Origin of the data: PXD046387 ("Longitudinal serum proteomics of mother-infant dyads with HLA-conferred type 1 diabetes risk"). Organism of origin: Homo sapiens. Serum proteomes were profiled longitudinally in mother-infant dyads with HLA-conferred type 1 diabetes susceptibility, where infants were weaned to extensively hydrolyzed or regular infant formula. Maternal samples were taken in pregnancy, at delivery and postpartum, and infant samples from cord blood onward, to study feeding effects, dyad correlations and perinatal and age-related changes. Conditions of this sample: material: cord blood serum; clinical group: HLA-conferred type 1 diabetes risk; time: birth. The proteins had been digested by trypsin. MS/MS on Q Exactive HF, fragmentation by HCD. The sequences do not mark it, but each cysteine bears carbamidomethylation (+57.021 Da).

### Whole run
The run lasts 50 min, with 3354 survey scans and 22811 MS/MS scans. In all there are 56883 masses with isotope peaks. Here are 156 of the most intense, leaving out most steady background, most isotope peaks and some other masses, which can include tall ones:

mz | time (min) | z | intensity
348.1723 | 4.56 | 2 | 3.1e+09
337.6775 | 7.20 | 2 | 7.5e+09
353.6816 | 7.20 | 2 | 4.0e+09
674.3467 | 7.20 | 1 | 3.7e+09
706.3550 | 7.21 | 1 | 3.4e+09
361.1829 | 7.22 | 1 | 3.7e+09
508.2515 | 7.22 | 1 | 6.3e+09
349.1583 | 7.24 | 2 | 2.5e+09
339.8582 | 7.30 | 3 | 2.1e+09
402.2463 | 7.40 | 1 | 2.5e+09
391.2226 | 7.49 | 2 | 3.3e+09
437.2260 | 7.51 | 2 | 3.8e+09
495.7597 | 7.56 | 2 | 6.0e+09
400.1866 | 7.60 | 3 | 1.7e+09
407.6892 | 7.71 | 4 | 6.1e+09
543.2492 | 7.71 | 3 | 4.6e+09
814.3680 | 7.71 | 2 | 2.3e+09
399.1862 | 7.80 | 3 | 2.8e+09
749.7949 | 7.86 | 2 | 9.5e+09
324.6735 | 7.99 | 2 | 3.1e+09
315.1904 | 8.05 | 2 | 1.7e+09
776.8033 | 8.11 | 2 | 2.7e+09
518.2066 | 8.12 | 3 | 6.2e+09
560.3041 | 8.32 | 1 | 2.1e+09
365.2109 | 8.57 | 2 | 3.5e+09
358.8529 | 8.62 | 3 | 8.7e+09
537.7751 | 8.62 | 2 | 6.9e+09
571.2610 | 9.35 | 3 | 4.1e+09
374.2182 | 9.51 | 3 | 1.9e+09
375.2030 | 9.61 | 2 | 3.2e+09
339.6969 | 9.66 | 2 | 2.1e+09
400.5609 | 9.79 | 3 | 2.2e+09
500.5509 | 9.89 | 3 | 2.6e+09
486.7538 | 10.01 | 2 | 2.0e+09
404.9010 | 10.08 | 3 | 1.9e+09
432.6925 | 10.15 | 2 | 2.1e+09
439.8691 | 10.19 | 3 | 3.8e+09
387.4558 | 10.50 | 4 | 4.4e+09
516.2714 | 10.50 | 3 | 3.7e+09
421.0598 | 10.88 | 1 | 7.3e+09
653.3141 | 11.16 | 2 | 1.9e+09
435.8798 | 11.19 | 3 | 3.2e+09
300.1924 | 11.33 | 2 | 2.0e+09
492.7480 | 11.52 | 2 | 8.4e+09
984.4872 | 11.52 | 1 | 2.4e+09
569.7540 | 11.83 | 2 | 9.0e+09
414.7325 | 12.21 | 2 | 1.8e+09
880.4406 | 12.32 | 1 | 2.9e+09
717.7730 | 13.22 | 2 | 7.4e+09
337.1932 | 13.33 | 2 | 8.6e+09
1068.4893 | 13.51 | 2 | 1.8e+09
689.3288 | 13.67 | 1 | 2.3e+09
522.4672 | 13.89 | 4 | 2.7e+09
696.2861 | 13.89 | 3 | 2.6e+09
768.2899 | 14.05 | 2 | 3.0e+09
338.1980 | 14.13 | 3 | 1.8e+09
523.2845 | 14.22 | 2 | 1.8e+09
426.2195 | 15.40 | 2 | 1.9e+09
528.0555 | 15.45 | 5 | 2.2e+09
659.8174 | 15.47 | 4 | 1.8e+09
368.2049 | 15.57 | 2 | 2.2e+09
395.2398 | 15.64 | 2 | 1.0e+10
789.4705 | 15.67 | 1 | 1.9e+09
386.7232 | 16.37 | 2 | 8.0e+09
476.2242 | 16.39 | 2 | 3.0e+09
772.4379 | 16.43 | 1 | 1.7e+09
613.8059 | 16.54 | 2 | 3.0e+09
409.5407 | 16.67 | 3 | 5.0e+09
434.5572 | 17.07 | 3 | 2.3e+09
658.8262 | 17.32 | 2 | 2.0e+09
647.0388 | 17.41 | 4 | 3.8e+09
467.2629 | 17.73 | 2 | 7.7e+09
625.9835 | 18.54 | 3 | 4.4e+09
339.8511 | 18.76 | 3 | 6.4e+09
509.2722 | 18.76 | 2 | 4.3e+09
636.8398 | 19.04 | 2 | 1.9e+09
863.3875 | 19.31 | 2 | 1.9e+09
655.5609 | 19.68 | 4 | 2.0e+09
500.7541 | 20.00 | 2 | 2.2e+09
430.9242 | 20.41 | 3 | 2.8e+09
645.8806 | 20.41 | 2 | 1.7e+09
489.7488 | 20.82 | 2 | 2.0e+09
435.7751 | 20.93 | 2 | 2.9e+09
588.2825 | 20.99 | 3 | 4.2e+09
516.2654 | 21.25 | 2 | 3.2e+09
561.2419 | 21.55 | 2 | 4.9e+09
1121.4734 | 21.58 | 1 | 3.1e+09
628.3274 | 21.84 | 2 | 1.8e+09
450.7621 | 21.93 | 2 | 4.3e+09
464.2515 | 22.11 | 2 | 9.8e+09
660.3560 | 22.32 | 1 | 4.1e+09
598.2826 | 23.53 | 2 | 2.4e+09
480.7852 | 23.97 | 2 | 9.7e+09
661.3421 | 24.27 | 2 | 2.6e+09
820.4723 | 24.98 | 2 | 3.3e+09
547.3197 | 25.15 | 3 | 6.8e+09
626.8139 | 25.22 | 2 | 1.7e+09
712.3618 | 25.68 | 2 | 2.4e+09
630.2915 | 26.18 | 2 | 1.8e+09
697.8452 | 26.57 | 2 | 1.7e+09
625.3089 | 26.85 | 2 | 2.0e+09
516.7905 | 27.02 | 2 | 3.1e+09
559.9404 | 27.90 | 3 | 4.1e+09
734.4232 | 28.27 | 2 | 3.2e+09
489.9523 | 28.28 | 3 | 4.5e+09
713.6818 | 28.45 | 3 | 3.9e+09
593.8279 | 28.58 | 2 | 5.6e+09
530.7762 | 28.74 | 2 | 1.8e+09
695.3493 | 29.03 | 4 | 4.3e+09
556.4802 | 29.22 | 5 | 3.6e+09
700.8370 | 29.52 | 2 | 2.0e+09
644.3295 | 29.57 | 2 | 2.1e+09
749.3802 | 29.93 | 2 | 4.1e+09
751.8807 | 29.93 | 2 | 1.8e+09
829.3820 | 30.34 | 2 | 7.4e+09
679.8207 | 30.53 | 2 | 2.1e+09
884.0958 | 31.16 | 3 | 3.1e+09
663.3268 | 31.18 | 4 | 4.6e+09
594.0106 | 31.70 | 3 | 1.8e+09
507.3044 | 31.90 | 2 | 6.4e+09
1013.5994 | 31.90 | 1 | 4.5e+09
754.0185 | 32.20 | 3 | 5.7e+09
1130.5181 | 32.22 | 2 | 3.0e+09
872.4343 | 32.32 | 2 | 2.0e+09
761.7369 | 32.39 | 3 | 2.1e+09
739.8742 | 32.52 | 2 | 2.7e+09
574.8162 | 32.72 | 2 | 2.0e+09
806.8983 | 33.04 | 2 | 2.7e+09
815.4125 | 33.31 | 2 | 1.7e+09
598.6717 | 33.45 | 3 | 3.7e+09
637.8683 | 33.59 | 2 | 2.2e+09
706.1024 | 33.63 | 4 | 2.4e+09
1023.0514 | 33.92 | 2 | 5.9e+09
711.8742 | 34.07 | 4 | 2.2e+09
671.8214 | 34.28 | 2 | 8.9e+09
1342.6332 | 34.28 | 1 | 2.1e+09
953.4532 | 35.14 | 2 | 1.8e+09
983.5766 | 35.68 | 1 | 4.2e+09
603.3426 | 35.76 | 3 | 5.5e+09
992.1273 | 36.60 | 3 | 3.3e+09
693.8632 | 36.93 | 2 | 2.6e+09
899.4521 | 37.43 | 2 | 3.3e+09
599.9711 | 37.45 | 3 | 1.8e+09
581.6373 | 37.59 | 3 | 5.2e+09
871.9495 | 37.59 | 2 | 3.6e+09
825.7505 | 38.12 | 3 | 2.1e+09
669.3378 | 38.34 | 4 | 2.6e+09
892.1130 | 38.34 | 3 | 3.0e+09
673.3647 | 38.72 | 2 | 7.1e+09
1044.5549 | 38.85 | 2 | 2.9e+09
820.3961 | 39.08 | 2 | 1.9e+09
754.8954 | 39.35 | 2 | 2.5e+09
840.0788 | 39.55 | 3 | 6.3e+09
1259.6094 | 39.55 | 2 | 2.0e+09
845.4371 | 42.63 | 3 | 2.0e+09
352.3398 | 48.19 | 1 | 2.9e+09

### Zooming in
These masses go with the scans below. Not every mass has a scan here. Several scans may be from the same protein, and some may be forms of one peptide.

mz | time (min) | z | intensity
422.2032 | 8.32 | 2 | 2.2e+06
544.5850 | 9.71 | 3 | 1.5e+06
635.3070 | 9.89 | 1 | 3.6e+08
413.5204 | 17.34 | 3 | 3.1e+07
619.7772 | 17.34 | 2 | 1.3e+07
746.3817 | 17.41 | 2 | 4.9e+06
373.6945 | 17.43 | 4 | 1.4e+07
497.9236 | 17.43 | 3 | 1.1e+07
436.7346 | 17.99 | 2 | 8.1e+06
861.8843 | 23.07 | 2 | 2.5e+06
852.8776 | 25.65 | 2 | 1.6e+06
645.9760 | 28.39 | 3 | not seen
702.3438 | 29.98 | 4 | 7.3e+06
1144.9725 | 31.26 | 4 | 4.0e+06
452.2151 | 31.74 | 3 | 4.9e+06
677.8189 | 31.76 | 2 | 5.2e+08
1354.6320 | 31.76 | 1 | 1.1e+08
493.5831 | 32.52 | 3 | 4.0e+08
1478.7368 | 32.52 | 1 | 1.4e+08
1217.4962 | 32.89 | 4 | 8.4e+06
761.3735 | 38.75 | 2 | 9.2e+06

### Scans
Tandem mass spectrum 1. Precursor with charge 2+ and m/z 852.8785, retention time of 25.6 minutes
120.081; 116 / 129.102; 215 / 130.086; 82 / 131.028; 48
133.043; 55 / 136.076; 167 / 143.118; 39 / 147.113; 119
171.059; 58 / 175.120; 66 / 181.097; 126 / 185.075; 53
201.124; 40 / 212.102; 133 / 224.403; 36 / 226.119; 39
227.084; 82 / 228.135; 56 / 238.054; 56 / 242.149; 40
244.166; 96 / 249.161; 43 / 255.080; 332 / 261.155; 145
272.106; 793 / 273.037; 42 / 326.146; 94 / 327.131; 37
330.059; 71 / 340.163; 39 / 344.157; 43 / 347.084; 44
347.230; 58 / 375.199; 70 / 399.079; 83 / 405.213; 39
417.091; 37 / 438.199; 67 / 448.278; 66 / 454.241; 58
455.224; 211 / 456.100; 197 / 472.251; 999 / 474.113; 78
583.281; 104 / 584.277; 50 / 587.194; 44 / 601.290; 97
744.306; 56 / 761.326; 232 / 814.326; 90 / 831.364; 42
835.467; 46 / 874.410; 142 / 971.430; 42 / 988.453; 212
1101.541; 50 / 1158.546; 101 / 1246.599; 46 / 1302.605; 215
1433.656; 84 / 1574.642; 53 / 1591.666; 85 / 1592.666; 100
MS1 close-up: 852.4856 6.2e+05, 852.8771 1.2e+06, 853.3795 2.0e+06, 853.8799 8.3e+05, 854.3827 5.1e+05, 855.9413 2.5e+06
What it could be: {"LCM[+15.9949]GS[-18.0106]GLNLCEPNNK": "leaning, 70%", "another sequence or form": "doubtful, 30%"}
Protein: Serotransferrin (TF, P02787), if the peptide is right
Explained peaks: 472.251 (y4); 761.326 (y6); 129.102 (y1-18); 988.453 (y8); 455.224 (y4-17); 261.155 (y2); 874.410 (y7); 212.102 (int PN); 147.113 (y1); 583.281 (y5-18); 1158.546 (y10); 1592.666 (y14 iso1); 601.290 (y5); 326.146 (int PNN); 814.326 (b8-17); 1591.666 (y14); 130.086 (y1-17); 375.199 (y3); 454.241 (y4-18); 744.306 (y6-17); 228.135 (int LN); 133.043 (imm. C(cam)); 1574.642 (y14-17); 1101.541 (y9); 971.430 (y8-17)

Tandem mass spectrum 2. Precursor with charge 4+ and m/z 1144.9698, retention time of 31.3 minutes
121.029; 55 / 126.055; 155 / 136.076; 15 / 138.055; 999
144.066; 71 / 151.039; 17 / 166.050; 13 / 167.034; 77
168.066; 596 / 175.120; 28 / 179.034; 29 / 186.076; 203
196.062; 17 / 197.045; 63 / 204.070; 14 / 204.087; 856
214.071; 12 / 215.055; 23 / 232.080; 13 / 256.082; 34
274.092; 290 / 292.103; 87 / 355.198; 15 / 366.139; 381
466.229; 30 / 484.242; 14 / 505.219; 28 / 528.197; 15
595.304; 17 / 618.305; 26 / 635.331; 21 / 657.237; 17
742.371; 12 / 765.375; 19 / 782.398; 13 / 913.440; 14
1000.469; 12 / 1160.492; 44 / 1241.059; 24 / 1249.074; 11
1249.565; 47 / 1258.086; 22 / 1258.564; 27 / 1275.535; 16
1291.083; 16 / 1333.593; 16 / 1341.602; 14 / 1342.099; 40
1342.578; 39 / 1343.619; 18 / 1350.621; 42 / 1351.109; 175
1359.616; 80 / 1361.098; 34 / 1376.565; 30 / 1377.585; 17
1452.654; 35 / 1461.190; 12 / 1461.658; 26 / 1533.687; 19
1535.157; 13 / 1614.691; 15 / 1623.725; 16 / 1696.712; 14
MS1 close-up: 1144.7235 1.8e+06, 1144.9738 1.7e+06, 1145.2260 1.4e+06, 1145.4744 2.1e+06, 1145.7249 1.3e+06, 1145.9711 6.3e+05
What it could be: {"QQQHLFGSNVTDCSGNFCLFR with an N-glycan of about 2061 Da, composition not settled, taking the precursor as the M+1 isotope peak": "fairly confident, 90%"}
Protein: Serotransferrin (TF, P02787)
Explained peaks: 138.055 (oxonium HexNAc fragment); 204.087 (oxonium HexNAc); 168.066 (oxonium HexNAc-2H2O); 366.139 (oxonium HexHexNAc); 186.076 (oxonium HexNAc-H2O); 1359.616 (Y1(2+)); 144.066 (oxonium HexNAc fragment); 1160.492 (y9); 1376.565 (y11); 175.120 (y1); 505.219 (b4-17); 618.305 (b5-17); 1258.086 (Y0(2+)); 635.331 (b5); 765.375 (b6-17); 595.304 (y4); 1275.535 (y10); 528.197 (oxonium Hex2HexNAc); 913.440 (y7); 782.398 (b6); 742.371 (y5); 1000.469 (y8)

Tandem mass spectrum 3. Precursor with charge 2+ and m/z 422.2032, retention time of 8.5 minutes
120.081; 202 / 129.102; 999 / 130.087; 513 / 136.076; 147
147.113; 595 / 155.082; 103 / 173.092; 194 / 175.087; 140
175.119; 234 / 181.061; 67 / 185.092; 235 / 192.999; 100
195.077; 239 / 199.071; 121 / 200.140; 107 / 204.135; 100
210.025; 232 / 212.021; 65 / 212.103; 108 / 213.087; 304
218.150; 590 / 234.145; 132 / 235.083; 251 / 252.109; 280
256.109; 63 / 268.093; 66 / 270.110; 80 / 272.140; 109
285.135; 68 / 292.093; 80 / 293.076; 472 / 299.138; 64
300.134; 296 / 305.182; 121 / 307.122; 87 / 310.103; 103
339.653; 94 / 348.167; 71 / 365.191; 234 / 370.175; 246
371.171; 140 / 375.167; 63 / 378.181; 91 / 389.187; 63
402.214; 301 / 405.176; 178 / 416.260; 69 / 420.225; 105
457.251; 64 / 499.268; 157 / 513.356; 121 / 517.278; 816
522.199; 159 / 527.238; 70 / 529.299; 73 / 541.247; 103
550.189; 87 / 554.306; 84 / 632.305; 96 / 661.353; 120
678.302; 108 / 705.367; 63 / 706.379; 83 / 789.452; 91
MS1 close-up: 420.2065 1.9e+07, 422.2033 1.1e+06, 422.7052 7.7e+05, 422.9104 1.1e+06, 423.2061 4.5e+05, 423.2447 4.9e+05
What it could be: {"NPDPW[+15.9949]AK": "leaning, 75%", "another sequence or form": "doubtful, 25%"}
Protein: Serotransferrin (TF, P02787), if the peptide is right
Explained peaks: 129.102 (y1-18); 517.278 (y4); 147.113 (y1); 218.150 (y2); 130.087 (y1-17); 402.214 (y3-18); 195.077 (b2-17); 499.268 (y4-18); 371.171 (int PW[+15.9949]A); 212.103 (b2); 200.140 (y2-18); 420.225 (y3); 310.103 (b3-17); 632.305 (y5); 299.138 (a3)

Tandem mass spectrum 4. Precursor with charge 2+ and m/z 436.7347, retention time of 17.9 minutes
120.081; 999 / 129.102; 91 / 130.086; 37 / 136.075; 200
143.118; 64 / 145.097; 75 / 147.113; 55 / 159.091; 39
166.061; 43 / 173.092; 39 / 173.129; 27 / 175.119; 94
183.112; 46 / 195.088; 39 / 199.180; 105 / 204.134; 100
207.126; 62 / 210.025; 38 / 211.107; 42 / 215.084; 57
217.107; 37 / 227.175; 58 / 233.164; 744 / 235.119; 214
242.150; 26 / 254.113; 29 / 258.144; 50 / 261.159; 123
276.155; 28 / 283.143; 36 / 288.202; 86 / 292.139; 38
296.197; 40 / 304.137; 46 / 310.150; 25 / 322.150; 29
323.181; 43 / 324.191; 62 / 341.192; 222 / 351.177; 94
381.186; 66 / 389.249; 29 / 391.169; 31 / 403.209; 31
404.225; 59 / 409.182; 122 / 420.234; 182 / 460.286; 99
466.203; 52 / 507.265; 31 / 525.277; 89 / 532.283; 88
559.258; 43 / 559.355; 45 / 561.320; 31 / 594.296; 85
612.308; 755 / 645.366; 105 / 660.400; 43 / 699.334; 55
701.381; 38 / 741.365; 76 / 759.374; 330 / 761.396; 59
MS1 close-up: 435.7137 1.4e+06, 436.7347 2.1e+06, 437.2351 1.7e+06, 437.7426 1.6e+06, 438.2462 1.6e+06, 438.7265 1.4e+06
What it could be: {"LFSSPHGK": "confident, 99%"}
Protein: Serotransferrin (TF, P02787)
Explained peaks: 120.081 (imm. F); 612.308 (y6); 233.164 (a2); 759.374 (y7); 341.192 (y3); 235.119 (int PH); 420.234 (y4-18); 261.159 (b2); 409.182 (int SSPH); 204.134 (y2); 129.102 (y1-18); 525.277 (y5); 594.296 (y6-18); 741.365 (y7-18); 147.113 (y1); 304.137 (int SPH-18); 323.181 (y3-18); 195.088 (int HG); 292.139 (int PHG); 130.086 (y1-17); 507.265 (y5-18); 322.150 (int SPH)

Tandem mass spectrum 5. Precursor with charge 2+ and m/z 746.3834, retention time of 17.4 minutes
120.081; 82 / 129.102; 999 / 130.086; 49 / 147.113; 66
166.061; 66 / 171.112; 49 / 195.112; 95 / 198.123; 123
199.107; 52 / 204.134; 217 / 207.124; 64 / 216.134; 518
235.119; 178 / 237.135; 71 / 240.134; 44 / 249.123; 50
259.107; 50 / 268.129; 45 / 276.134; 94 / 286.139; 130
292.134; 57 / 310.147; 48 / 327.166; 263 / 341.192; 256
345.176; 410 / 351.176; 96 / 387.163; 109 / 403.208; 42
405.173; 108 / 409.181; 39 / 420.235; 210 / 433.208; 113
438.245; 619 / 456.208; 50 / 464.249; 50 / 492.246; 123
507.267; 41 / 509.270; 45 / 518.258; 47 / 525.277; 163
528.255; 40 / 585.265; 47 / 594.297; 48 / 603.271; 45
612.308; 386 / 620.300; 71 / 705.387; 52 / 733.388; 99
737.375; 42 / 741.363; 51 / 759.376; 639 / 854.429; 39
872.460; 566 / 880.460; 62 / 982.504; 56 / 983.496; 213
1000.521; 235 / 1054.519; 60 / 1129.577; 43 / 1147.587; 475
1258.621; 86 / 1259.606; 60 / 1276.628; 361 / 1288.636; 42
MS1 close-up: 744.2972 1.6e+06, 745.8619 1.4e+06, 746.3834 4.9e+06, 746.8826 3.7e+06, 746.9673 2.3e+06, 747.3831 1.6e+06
Relative to scan 4, this peptide measures about 619.30 Da heavier. Shared peaks include scan 4's y1, y2, y3, y5, y6 and y7. Shifted by that mass: that scan's b2 to 880.460 (b7 here).
What it could be: {"SKEFQLFSSPHGK": "confident, 99%"}
Protein: Serotransferrin (TF, P02787)
Explained peaks: 129.102 (y1-18); 759.376 (y7); 438.245 (y4); 872.460 (y8); 216.134 (b2); 1147.587 (y10); 345.176 (b3); 612.308 (y6); 1276.628 (y11); 327.166 (b3-18); 341.192 (y3); 1000.521 (y9); 204.134 (y2); 983.496 (y9-17); 420.235 (y4-18); 235.119 (int PH); 525.277 (y5); 198.123 (b2-18); 492.246 (b4); 733.388 (b6); 276.134 (int FQ); 1258.621 (y11-18); 120.081 (imm. F); 620.300 (b5); 147.113 (y1); 207.124 (int PH-28); 880.460 (b7); 1259.606 (y11-17); 1054.519 (b9); 982.504 (y9-18); 199.107 (b2-17); 705.387 (a6); 741.363 (y7-18); 464.249 (a4); 130.086 (y1-17); 594.297 (y6-18); 518.258 (int EFQL); 603.271 (b5-17); 1129.577 (y10-18); 1288.636 (b11); 737.375 (parent-18(2+)); 507.267 (y5-18); 409.181 (int SSPH)

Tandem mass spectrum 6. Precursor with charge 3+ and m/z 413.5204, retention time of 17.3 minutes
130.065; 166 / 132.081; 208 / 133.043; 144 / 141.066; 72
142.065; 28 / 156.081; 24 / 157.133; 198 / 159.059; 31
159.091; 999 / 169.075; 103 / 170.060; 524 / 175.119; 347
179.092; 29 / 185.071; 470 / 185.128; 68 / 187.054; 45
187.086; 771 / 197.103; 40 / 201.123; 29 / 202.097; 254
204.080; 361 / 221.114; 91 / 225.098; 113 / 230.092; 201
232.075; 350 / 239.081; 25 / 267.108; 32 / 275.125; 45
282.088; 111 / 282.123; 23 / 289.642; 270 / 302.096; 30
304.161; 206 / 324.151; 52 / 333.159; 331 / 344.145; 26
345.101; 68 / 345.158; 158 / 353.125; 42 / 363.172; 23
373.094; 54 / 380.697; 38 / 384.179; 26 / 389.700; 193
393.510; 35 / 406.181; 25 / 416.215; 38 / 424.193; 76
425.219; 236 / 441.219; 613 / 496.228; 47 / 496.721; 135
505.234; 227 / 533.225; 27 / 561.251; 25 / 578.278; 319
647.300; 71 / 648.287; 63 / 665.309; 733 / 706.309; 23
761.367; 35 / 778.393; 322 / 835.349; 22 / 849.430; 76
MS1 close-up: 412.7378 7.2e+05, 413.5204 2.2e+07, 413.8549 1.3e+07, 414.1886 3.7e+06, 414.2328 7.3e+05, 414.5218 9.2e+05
What it could be: {"[+43.0058]-WCALSHHER": "fairly confident, 90%"}
Protein: Serotransferrin (TF, P02787)
Explained peaks: 159.091 (imm. W); 665.309 (y5); 441.219 (y3); 204.080 (int CA-28); 232.075 (int CA); 175.119 (y1); 333.159 (y5(2+)); 778.393 (y6); 578.278 (y4); 289.642 (y4(2+)); 202.097 (a1); 425.219 (y7(2+)); 505.234 (y8(2+)); 304.161 (y2); 230.092 (b1); 157.133 (int AL-28); 389.700 (y6(2+)); 345.158 (int CAL); 133.043 (imm. C(cam)); 496.721 (y8-17(2+)); 225.098 (int SH); 221.114 (y3(2+)); 424.193 (y3-17); 849.430 (y7); 647.300 (y5-18); 185.128 (int AL); 648.287 (y5-17); 324.151 (y5-18(2+)); 496.228 (y8-18(2+)); 275.125 (int HH); 197.103 (int SH-28); 416.215 (y7-18(2+)); 380.697 (y6-18(2+)); 761.367 (y6-17); 267.108 (int HE); 201.123 (int LS); 561.251 (y4-17)

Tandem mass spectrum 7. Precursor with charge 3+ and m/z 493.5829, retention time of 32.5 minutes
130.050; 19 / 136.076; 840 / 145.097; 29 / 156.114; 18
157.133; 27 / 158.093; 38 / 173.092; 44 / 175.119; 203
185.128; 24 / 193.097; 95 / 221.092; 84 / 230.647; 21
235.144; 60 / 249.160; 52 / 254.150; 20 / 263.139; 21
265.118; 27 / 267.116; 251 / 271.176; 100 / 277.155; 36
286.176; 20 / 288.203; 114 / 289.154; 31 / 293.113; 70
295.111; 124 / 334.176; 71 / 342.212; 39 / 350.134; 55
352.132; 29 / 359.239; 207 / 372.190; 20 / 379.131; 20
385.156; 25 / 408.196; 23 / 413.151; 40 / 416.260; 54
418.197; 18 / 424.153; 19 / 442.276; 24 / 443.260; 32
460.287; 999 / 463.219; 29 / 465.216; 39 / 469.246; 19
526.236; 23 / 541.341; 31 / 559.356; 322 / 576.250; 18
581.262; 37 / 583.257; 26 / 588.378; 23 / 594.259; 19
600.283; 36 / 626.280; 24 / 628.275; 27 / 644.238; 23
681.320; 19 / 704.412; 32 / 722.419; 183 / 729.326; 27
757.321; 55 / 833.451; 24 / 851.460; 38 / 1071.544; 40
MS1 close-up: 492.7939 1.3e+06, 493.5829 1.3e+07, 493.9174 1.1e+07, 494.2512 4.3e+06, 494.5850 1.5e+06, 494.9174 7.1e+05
What it could be: {"MYLGYEYVTAIR": "confident, 99%"}
Protein: Serotransferrin (TF, P02787)
Explained peaks: 460.287 (y4); 136.076 (imm. Y); 559.356 (y5); 267.116 (a2); 359.239 (y3); 175.119 (y1); 722.419 (y6); 295.111 (b2); 288.203 (y2); 271.176 (y2-17); 193.097 (int GY-28); 221.092 (int GY); 334.176 (int YLG); 293.113 (int YE); 235.144 (int YV-28); 757.321 (b6); 350.134 (int GYE); 249.160 (int YL-28); 173.092 (int TA); 1071.544 (y9); 342.212 (y3-17); 465.216 (b4); 158.093 (y1-17); 851.460 (y7); 600.283 (a5); 277.155 (int YL); 704.412 (y6-18); 443.260 (y4-17); 541.341 (y5-18); 145.097 (int TA-28); 463.219 (int LGYE); 628.275 (b5); 157.133 (int AI-28); 729.326 (a6); 265.118 (int YE-28); 185.128 (int AI); 833.451 (y7-18); 442.276 (y4-18); 408.196 (b3); 263.139 (int YV); 230.647 (y4(2+)); 286.176 (int TAI)

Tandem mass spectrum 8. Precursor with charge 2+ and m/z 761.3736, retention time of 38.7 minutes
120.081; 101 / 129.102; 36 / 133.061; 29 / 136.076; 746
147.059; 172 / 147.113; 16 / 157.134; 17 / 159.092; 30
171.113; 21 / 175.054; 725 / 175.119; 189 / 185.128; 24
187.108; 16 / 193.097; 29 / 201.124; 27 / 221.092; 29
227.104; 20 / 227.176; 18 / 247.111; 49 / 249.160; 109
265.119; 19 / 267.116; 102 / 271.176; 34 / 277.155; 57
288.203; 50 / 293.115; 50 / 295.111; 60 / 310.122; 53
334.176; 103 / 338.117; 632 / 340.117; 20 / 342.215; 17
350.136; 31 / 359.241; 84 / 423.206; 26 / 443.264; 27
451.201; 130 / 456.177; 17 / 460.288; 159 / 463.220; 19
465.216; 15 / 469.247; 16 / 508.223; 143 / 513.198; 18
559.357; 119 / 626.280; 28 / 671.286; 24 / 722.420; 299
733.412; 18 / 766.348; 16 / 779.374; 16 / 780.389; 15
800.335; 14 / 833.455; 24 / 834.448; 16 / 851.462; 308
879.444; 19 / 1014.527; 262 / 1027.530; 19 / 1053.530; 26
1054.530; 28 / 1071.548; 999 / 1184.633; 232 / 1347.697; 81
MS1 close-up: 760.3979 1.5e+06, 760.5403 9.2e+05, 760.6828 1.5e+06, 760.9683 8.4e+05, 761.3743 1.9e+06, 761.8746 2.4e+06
Relative to scan 7, this peptide measures about 43.01 Da heavier. The peaks in common include scan 7's y1, y2, y3, y4, y5, y6, y7 and y9. Shifted by that mass: scan 7's b2 to 338.117, b3 to 451.201, b4 to 508.223, b5 to 671.286, b6 to 800.335.
What it could be: {"[+43.0058]-MYLGYEYVTAIR": "fairly confident, 90%"}
Protein: Serotransferrin (TF, P02787)
Explained peaks: 1071.548 (y9); 136.076 (imm. Y); 175.054 (b1); 338.117 (b2); 851.462 (y7); 722.420 (y6); 1014.527 (y8); 1184.633 (y10); 175.119 (y1); 147.059 (a1); 460.288 (y4); 508.223 (b4); 451.201 (b3); 559.357 (y5); 249.160 (int YL-28); 334.176 (int YLG); 359.241 (y3); 1347.697 (y11); 277.155 (int YL); 310.122 (a2); 288.203 (y2); 293.115 (int YE); 271.176 (y2-17); 350.136 (int GYE); 221.092 (int GY); 193.097 (int GY-28); 1054.530 (y9-17); 201.124 (int VT); 443.264 (y4-17); 1053.530 (y9-18); 423.206 (a3); 833.455 (y7-18); 185.128 (int AI); 671.286 (b5); 171.113 (int LG); 265.119 (int YE-28); 463.220 (int LGYE); 513.198 (int GYEY); 342.215 (y3-17); 157.134 (int AI-28); 456.177 (int YEY); 800.335 (b6)

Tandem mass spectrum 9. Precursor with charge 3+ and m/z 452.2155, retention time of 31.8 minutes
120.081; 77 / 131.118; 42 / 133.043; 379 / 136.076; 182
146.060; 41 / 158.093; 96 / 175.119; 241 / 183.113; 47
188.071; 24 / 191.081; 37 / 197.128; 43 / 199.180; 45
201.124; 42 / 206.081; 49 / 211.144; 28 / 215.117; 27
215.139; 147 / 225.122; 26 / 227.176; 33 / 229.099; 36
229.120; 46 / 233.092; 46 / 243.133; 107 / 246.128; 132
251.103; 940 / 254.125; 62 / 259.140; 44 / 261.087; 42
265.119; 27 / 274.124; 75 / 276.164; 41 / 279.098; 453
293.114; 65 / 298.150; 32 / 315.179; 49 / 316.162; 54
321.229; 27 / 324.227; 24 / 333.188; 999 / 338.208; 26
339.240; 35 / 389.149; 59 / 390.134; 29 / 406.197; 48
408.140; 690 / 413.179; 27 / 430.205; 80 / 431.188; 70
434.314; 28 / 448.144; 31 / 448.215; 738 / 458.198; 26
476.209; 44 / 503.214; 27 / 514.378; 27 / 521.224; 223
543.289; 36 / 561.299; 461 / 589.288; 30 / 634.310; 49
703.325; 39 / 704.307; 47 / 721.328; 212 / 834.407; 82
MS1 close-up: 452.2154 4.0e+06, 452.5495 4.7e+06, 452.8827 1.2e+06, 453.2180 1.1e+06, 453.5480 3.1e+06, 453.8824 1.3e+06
What it could be: {"DYELLCLDGTR": "confident, 99%"}
Protein: Serotransferrin (TF, P02787)
Explained peaks: 333.188 (y3); 251.103 (a2); 448.215 (y4); 408.140 (b3); 561.299 (y5); 279.098 (b2); 133.043 (imm. C(cam)); 175.119 (y1); 521.224 (b4); 721.328 (y6); 136.076 (imm. Y); 215.139 (int EL-28); 246.128 (int LC-28); 243.133 (int EL); 158.093 (y1-17); 834.407 (y7); 430.205 (y4-18); 274.124 (int LC); 431.188 (y4-17); 293.114 (int YE); 389.149 (int CLD); 316.162 (y3-17); 634.310 (b5); 315.179 (y3-18); 406.197 (int YEL); 704.307 (y6-17); 229.120 (int LD); 199.180 (int LL-28); 259.140 (y2-17); 261.087 (b2-18); 201.124 (int LD-28); 276.164 (y2); 703.325 (y6-18); 543.289 (y5-18); 227.176 (int LL); 265.119 (int YE-28); 503.214 (b4-18); 225.122 (int EL-18)

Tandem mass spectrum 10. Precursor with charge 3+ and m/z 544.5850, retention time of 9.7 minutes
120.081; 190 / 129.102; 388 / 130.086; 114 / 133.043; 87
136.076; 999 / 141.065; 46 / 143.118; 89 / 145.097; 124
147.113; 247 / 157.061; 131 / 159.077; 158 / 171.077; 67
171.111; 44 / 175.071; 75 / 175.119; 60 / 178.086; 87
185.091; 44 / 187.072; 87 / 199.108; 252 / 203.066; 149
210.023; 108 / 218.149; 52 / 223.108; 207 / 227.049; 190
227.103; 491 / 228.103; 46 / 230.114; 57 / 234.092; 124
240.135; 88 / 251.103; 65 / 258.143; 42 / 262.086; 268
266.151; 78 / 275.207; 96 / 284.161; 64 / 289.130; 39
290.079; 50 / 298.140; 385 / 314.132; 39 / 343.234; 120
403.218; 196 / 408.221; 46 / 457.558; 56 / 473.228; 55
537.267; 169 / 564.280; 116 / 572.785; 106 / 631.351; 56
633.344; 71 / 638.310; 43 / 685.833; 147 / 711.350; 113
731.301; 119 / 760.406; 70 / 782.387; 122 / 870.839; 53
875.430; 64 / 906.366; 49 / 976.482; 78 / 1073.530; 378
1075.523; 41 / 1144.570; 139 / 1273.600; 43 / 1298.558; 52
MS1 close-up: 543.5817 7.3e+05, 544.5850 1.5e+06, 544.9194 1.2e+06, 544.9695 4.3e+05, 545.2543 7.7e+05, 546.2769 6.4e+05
What it could be: {"TCPEAPTDECKPVK": "confident, 99%"}
Protein: Serotransferrin (TF, P02787)
Explained peaks: 129.102 (y1-18); 298.140 (int PEA); 1073.530 (y9); 262.086 (b2); 147.113 (y1); 537.267 (y9(2+)); 685.833 (y12(2+)); 1144.570 (y10); 234.092 (a2); 343.234 (y3); 731.301 (int PTDECK); 564.280 (y10-17(2+)); 130.086 (y1-17); 572.785 (y10(2+)); 133.043 (imm. C(cam)); 976.482 (y8); 760.406 (y6); 875.430 (y7); 457.558 (y12(3+)); 631.351 (y5); 1273.600 (y11); 314.132 (int PTD)

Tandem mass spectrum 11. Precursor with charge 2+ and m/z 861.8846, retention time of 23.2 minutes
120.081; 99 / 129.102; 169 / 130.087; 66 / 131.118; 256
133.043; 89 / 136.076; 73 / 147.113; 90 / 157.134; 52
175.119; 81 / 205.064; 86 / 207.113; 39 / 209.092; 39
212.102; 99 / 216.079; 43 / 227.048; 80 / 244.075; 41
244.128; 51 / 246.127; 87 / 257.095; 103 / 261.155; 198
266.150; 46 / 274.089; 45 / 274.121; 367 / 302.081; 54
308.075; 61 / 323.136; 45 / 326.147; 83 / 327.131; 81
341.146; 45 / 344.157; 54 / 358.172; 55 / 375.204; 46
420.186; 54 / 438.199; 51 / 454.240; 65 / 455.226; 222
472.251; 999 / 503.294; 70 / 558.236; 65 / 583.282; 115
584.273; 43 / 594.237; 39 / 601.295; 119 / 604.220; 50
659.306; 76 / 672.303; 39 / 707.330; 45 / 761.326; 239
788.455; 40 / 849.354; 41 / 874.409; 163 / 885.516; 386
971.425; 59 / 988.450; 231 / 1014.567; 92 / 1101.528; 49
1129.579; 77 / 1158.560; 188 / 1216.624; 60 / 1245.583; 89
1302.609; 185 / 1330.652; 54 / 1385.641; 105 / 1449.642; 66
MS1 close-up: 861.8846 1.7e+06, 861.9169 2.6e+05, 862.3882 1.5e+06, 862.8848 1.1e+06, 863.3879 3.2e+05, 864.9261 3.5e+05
What it could be: {"LCM[+15.9949]GSGLNLCEPNNK": "confident, 99%"}
Protein: Serotransferrin (TF, P02787)
Explained peaks: 472.251 (y4); 274.121 (b2); 761.326 (y6); 988.450 (y8); 455.226 (y4-17); 261.155 (y2); 1158.560 (y10); 1302.609 (y12); 129.102 (y1-18); 874.409 (y7); 601.295 (y5); 583.282 (y5-18); 1385.641 (y13-64); 212.102 (int PN); 147.113 (y1); 1245.583 (y11); 133.043 (imm. C(cam)); 246.127 (a2); 205.064 (int M[+15.9949]G); 326.147 (int PNN); 1449.642 (y13); 130.087 (y1-17); 454.240 (y4-18); 558.236 (b6-64); 308.075 (int CM[+15.9949]); 971.425 (y8-17); 358.172 (y3-17); 244.128 (y2-17); 604.220 (b6-18); 1101.528 (y9); 375.204 (y3); 323.136 (int EPN-18); 341.146 (int EPN); 584.273 (y5-17); 849.354 (b8)

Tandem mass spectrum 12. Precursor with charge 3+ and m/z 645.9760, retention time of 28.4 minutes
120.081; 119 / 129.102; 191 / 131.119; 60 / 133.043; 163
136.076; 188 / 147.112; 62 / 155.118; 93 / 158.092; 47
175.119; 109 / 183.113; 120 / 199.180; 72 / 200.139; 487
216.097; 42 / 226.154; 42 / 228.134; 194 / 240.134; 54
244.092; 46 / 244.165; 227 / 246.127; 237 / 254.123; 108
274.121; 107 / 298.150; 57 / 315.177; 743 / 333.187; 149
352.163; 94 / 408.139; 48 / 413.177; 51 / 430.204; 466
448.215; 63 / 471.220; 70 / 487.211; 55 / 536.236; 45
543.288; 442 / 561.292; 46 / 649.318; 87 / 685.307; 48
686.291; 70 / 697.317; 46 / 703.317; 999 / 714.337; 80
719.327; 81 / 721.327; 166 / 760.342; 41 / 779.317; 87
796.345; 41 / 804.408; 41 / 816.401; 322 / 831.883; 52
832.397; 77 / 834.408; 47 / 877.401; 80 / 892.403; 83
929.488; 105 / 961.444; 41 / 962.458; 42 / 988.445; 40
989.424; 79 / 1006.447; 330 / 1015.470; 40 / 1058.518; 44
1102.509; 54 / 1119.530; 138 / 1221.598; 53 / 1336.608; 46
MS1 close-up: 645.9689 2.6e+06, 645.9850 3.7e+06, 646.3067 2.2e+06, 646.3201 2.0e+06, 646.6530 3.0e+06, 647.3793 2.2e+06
What it could be: no confident match

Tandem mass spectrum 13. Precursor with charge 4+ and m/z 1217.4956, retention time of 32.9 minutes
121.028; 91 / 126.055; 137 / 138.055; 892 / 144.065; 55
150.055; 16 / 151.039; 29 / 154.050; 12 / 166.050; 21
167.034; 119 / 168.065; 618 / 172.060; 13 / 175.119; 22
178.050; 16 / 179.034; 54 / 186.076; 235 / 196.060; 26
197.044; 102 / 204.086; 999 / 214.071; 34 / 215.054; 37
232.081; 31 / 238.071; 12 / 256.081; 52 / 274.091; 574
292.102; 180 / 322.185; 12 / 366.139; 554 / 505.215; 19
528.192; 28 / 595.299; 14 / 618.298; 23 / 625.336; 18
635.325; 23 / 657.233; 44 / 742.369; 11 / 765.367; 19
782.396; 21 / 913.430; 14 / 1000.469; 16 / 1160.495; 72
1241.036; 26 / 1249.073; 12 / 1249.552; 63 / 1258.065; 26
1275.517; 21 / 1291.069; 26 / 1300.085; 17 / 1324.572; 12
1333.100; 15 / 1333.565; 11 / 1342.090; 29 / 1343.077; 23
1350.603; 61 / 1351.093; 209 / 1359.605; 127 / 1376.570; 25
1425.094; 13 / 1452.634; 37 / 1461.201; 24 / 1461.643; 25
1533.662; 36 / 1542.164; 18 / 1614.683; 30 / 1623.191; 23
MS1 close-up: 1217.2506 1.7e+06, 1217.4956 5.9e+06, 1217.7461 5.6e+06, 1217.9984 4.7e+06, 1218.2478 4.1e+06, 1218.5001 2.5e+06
What it could be: no reliable match

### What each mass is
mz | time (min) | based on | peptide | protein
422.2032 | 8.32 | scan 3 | NPDPW[+15.9949]AK (uncertain) | TF, if the peptide is right
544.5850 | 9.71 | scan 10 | TCPEAPTDECKPVK | TF
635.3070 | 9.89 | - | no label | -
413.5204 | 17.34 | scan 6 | [+43.0058]-WCALSHHER | TF
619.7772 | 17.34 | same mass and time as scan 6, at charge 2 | [+43.0058]-WCALSHHER | TF
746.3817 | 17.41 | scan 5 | SKEFQLFSSPHGK | TF
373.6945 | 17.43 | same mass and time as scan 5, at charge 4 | SKEFQLFSSPHGK | TF
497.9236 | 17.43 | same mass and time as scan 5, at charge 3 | SKEFQLFSSPHGK | TF
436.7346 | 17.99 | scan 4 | LFSSPHGK | TF
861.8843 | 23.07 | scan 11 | LCM[+15.9949]GSGLNLCEPNNK | TF
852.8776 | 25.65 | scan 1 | LCM[+15.9949]GS[-18.0106]GLNLCEPNNK (uncertain) | TF, if the peptide is right
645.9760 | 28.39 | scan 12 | no label | -
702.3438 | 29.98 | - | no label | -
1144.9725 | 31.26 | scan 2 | QQQHLFGSNVTDCSGNFCLFR plus an N-glycan near 2061 Da; its composition is open, taking the precursor as the M+1 isotope peak | TF
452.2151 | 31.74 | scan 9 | DYELLCLDGTR | TF
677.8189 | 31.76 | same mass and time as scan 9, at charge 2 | DYELLCLDGTR | TF
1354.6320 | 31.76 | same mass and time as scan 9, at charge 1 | DYELLCLDGTR | TF
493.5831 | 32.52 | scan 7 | MYLGYEYVTAIR | TF
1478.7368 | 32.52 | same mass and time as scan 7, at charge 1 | MYLGYEYVTAIR | TF
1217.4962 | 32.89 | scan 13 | no label | -
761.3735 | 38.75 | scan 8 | [+43.0058]-MYLGYEYVTAIR | TF

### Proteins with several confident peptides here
- Scans 2, 4, 5, 6, 7, 8, 9, 10 and 11: 8 peptides of Serotransferrin (TF, P02787). These scans cover residues 298-310, 332-343, 349-371, 516-530, 577-587 and 622-642 of its 698 residues. Scans 1 and 3 may belong here too.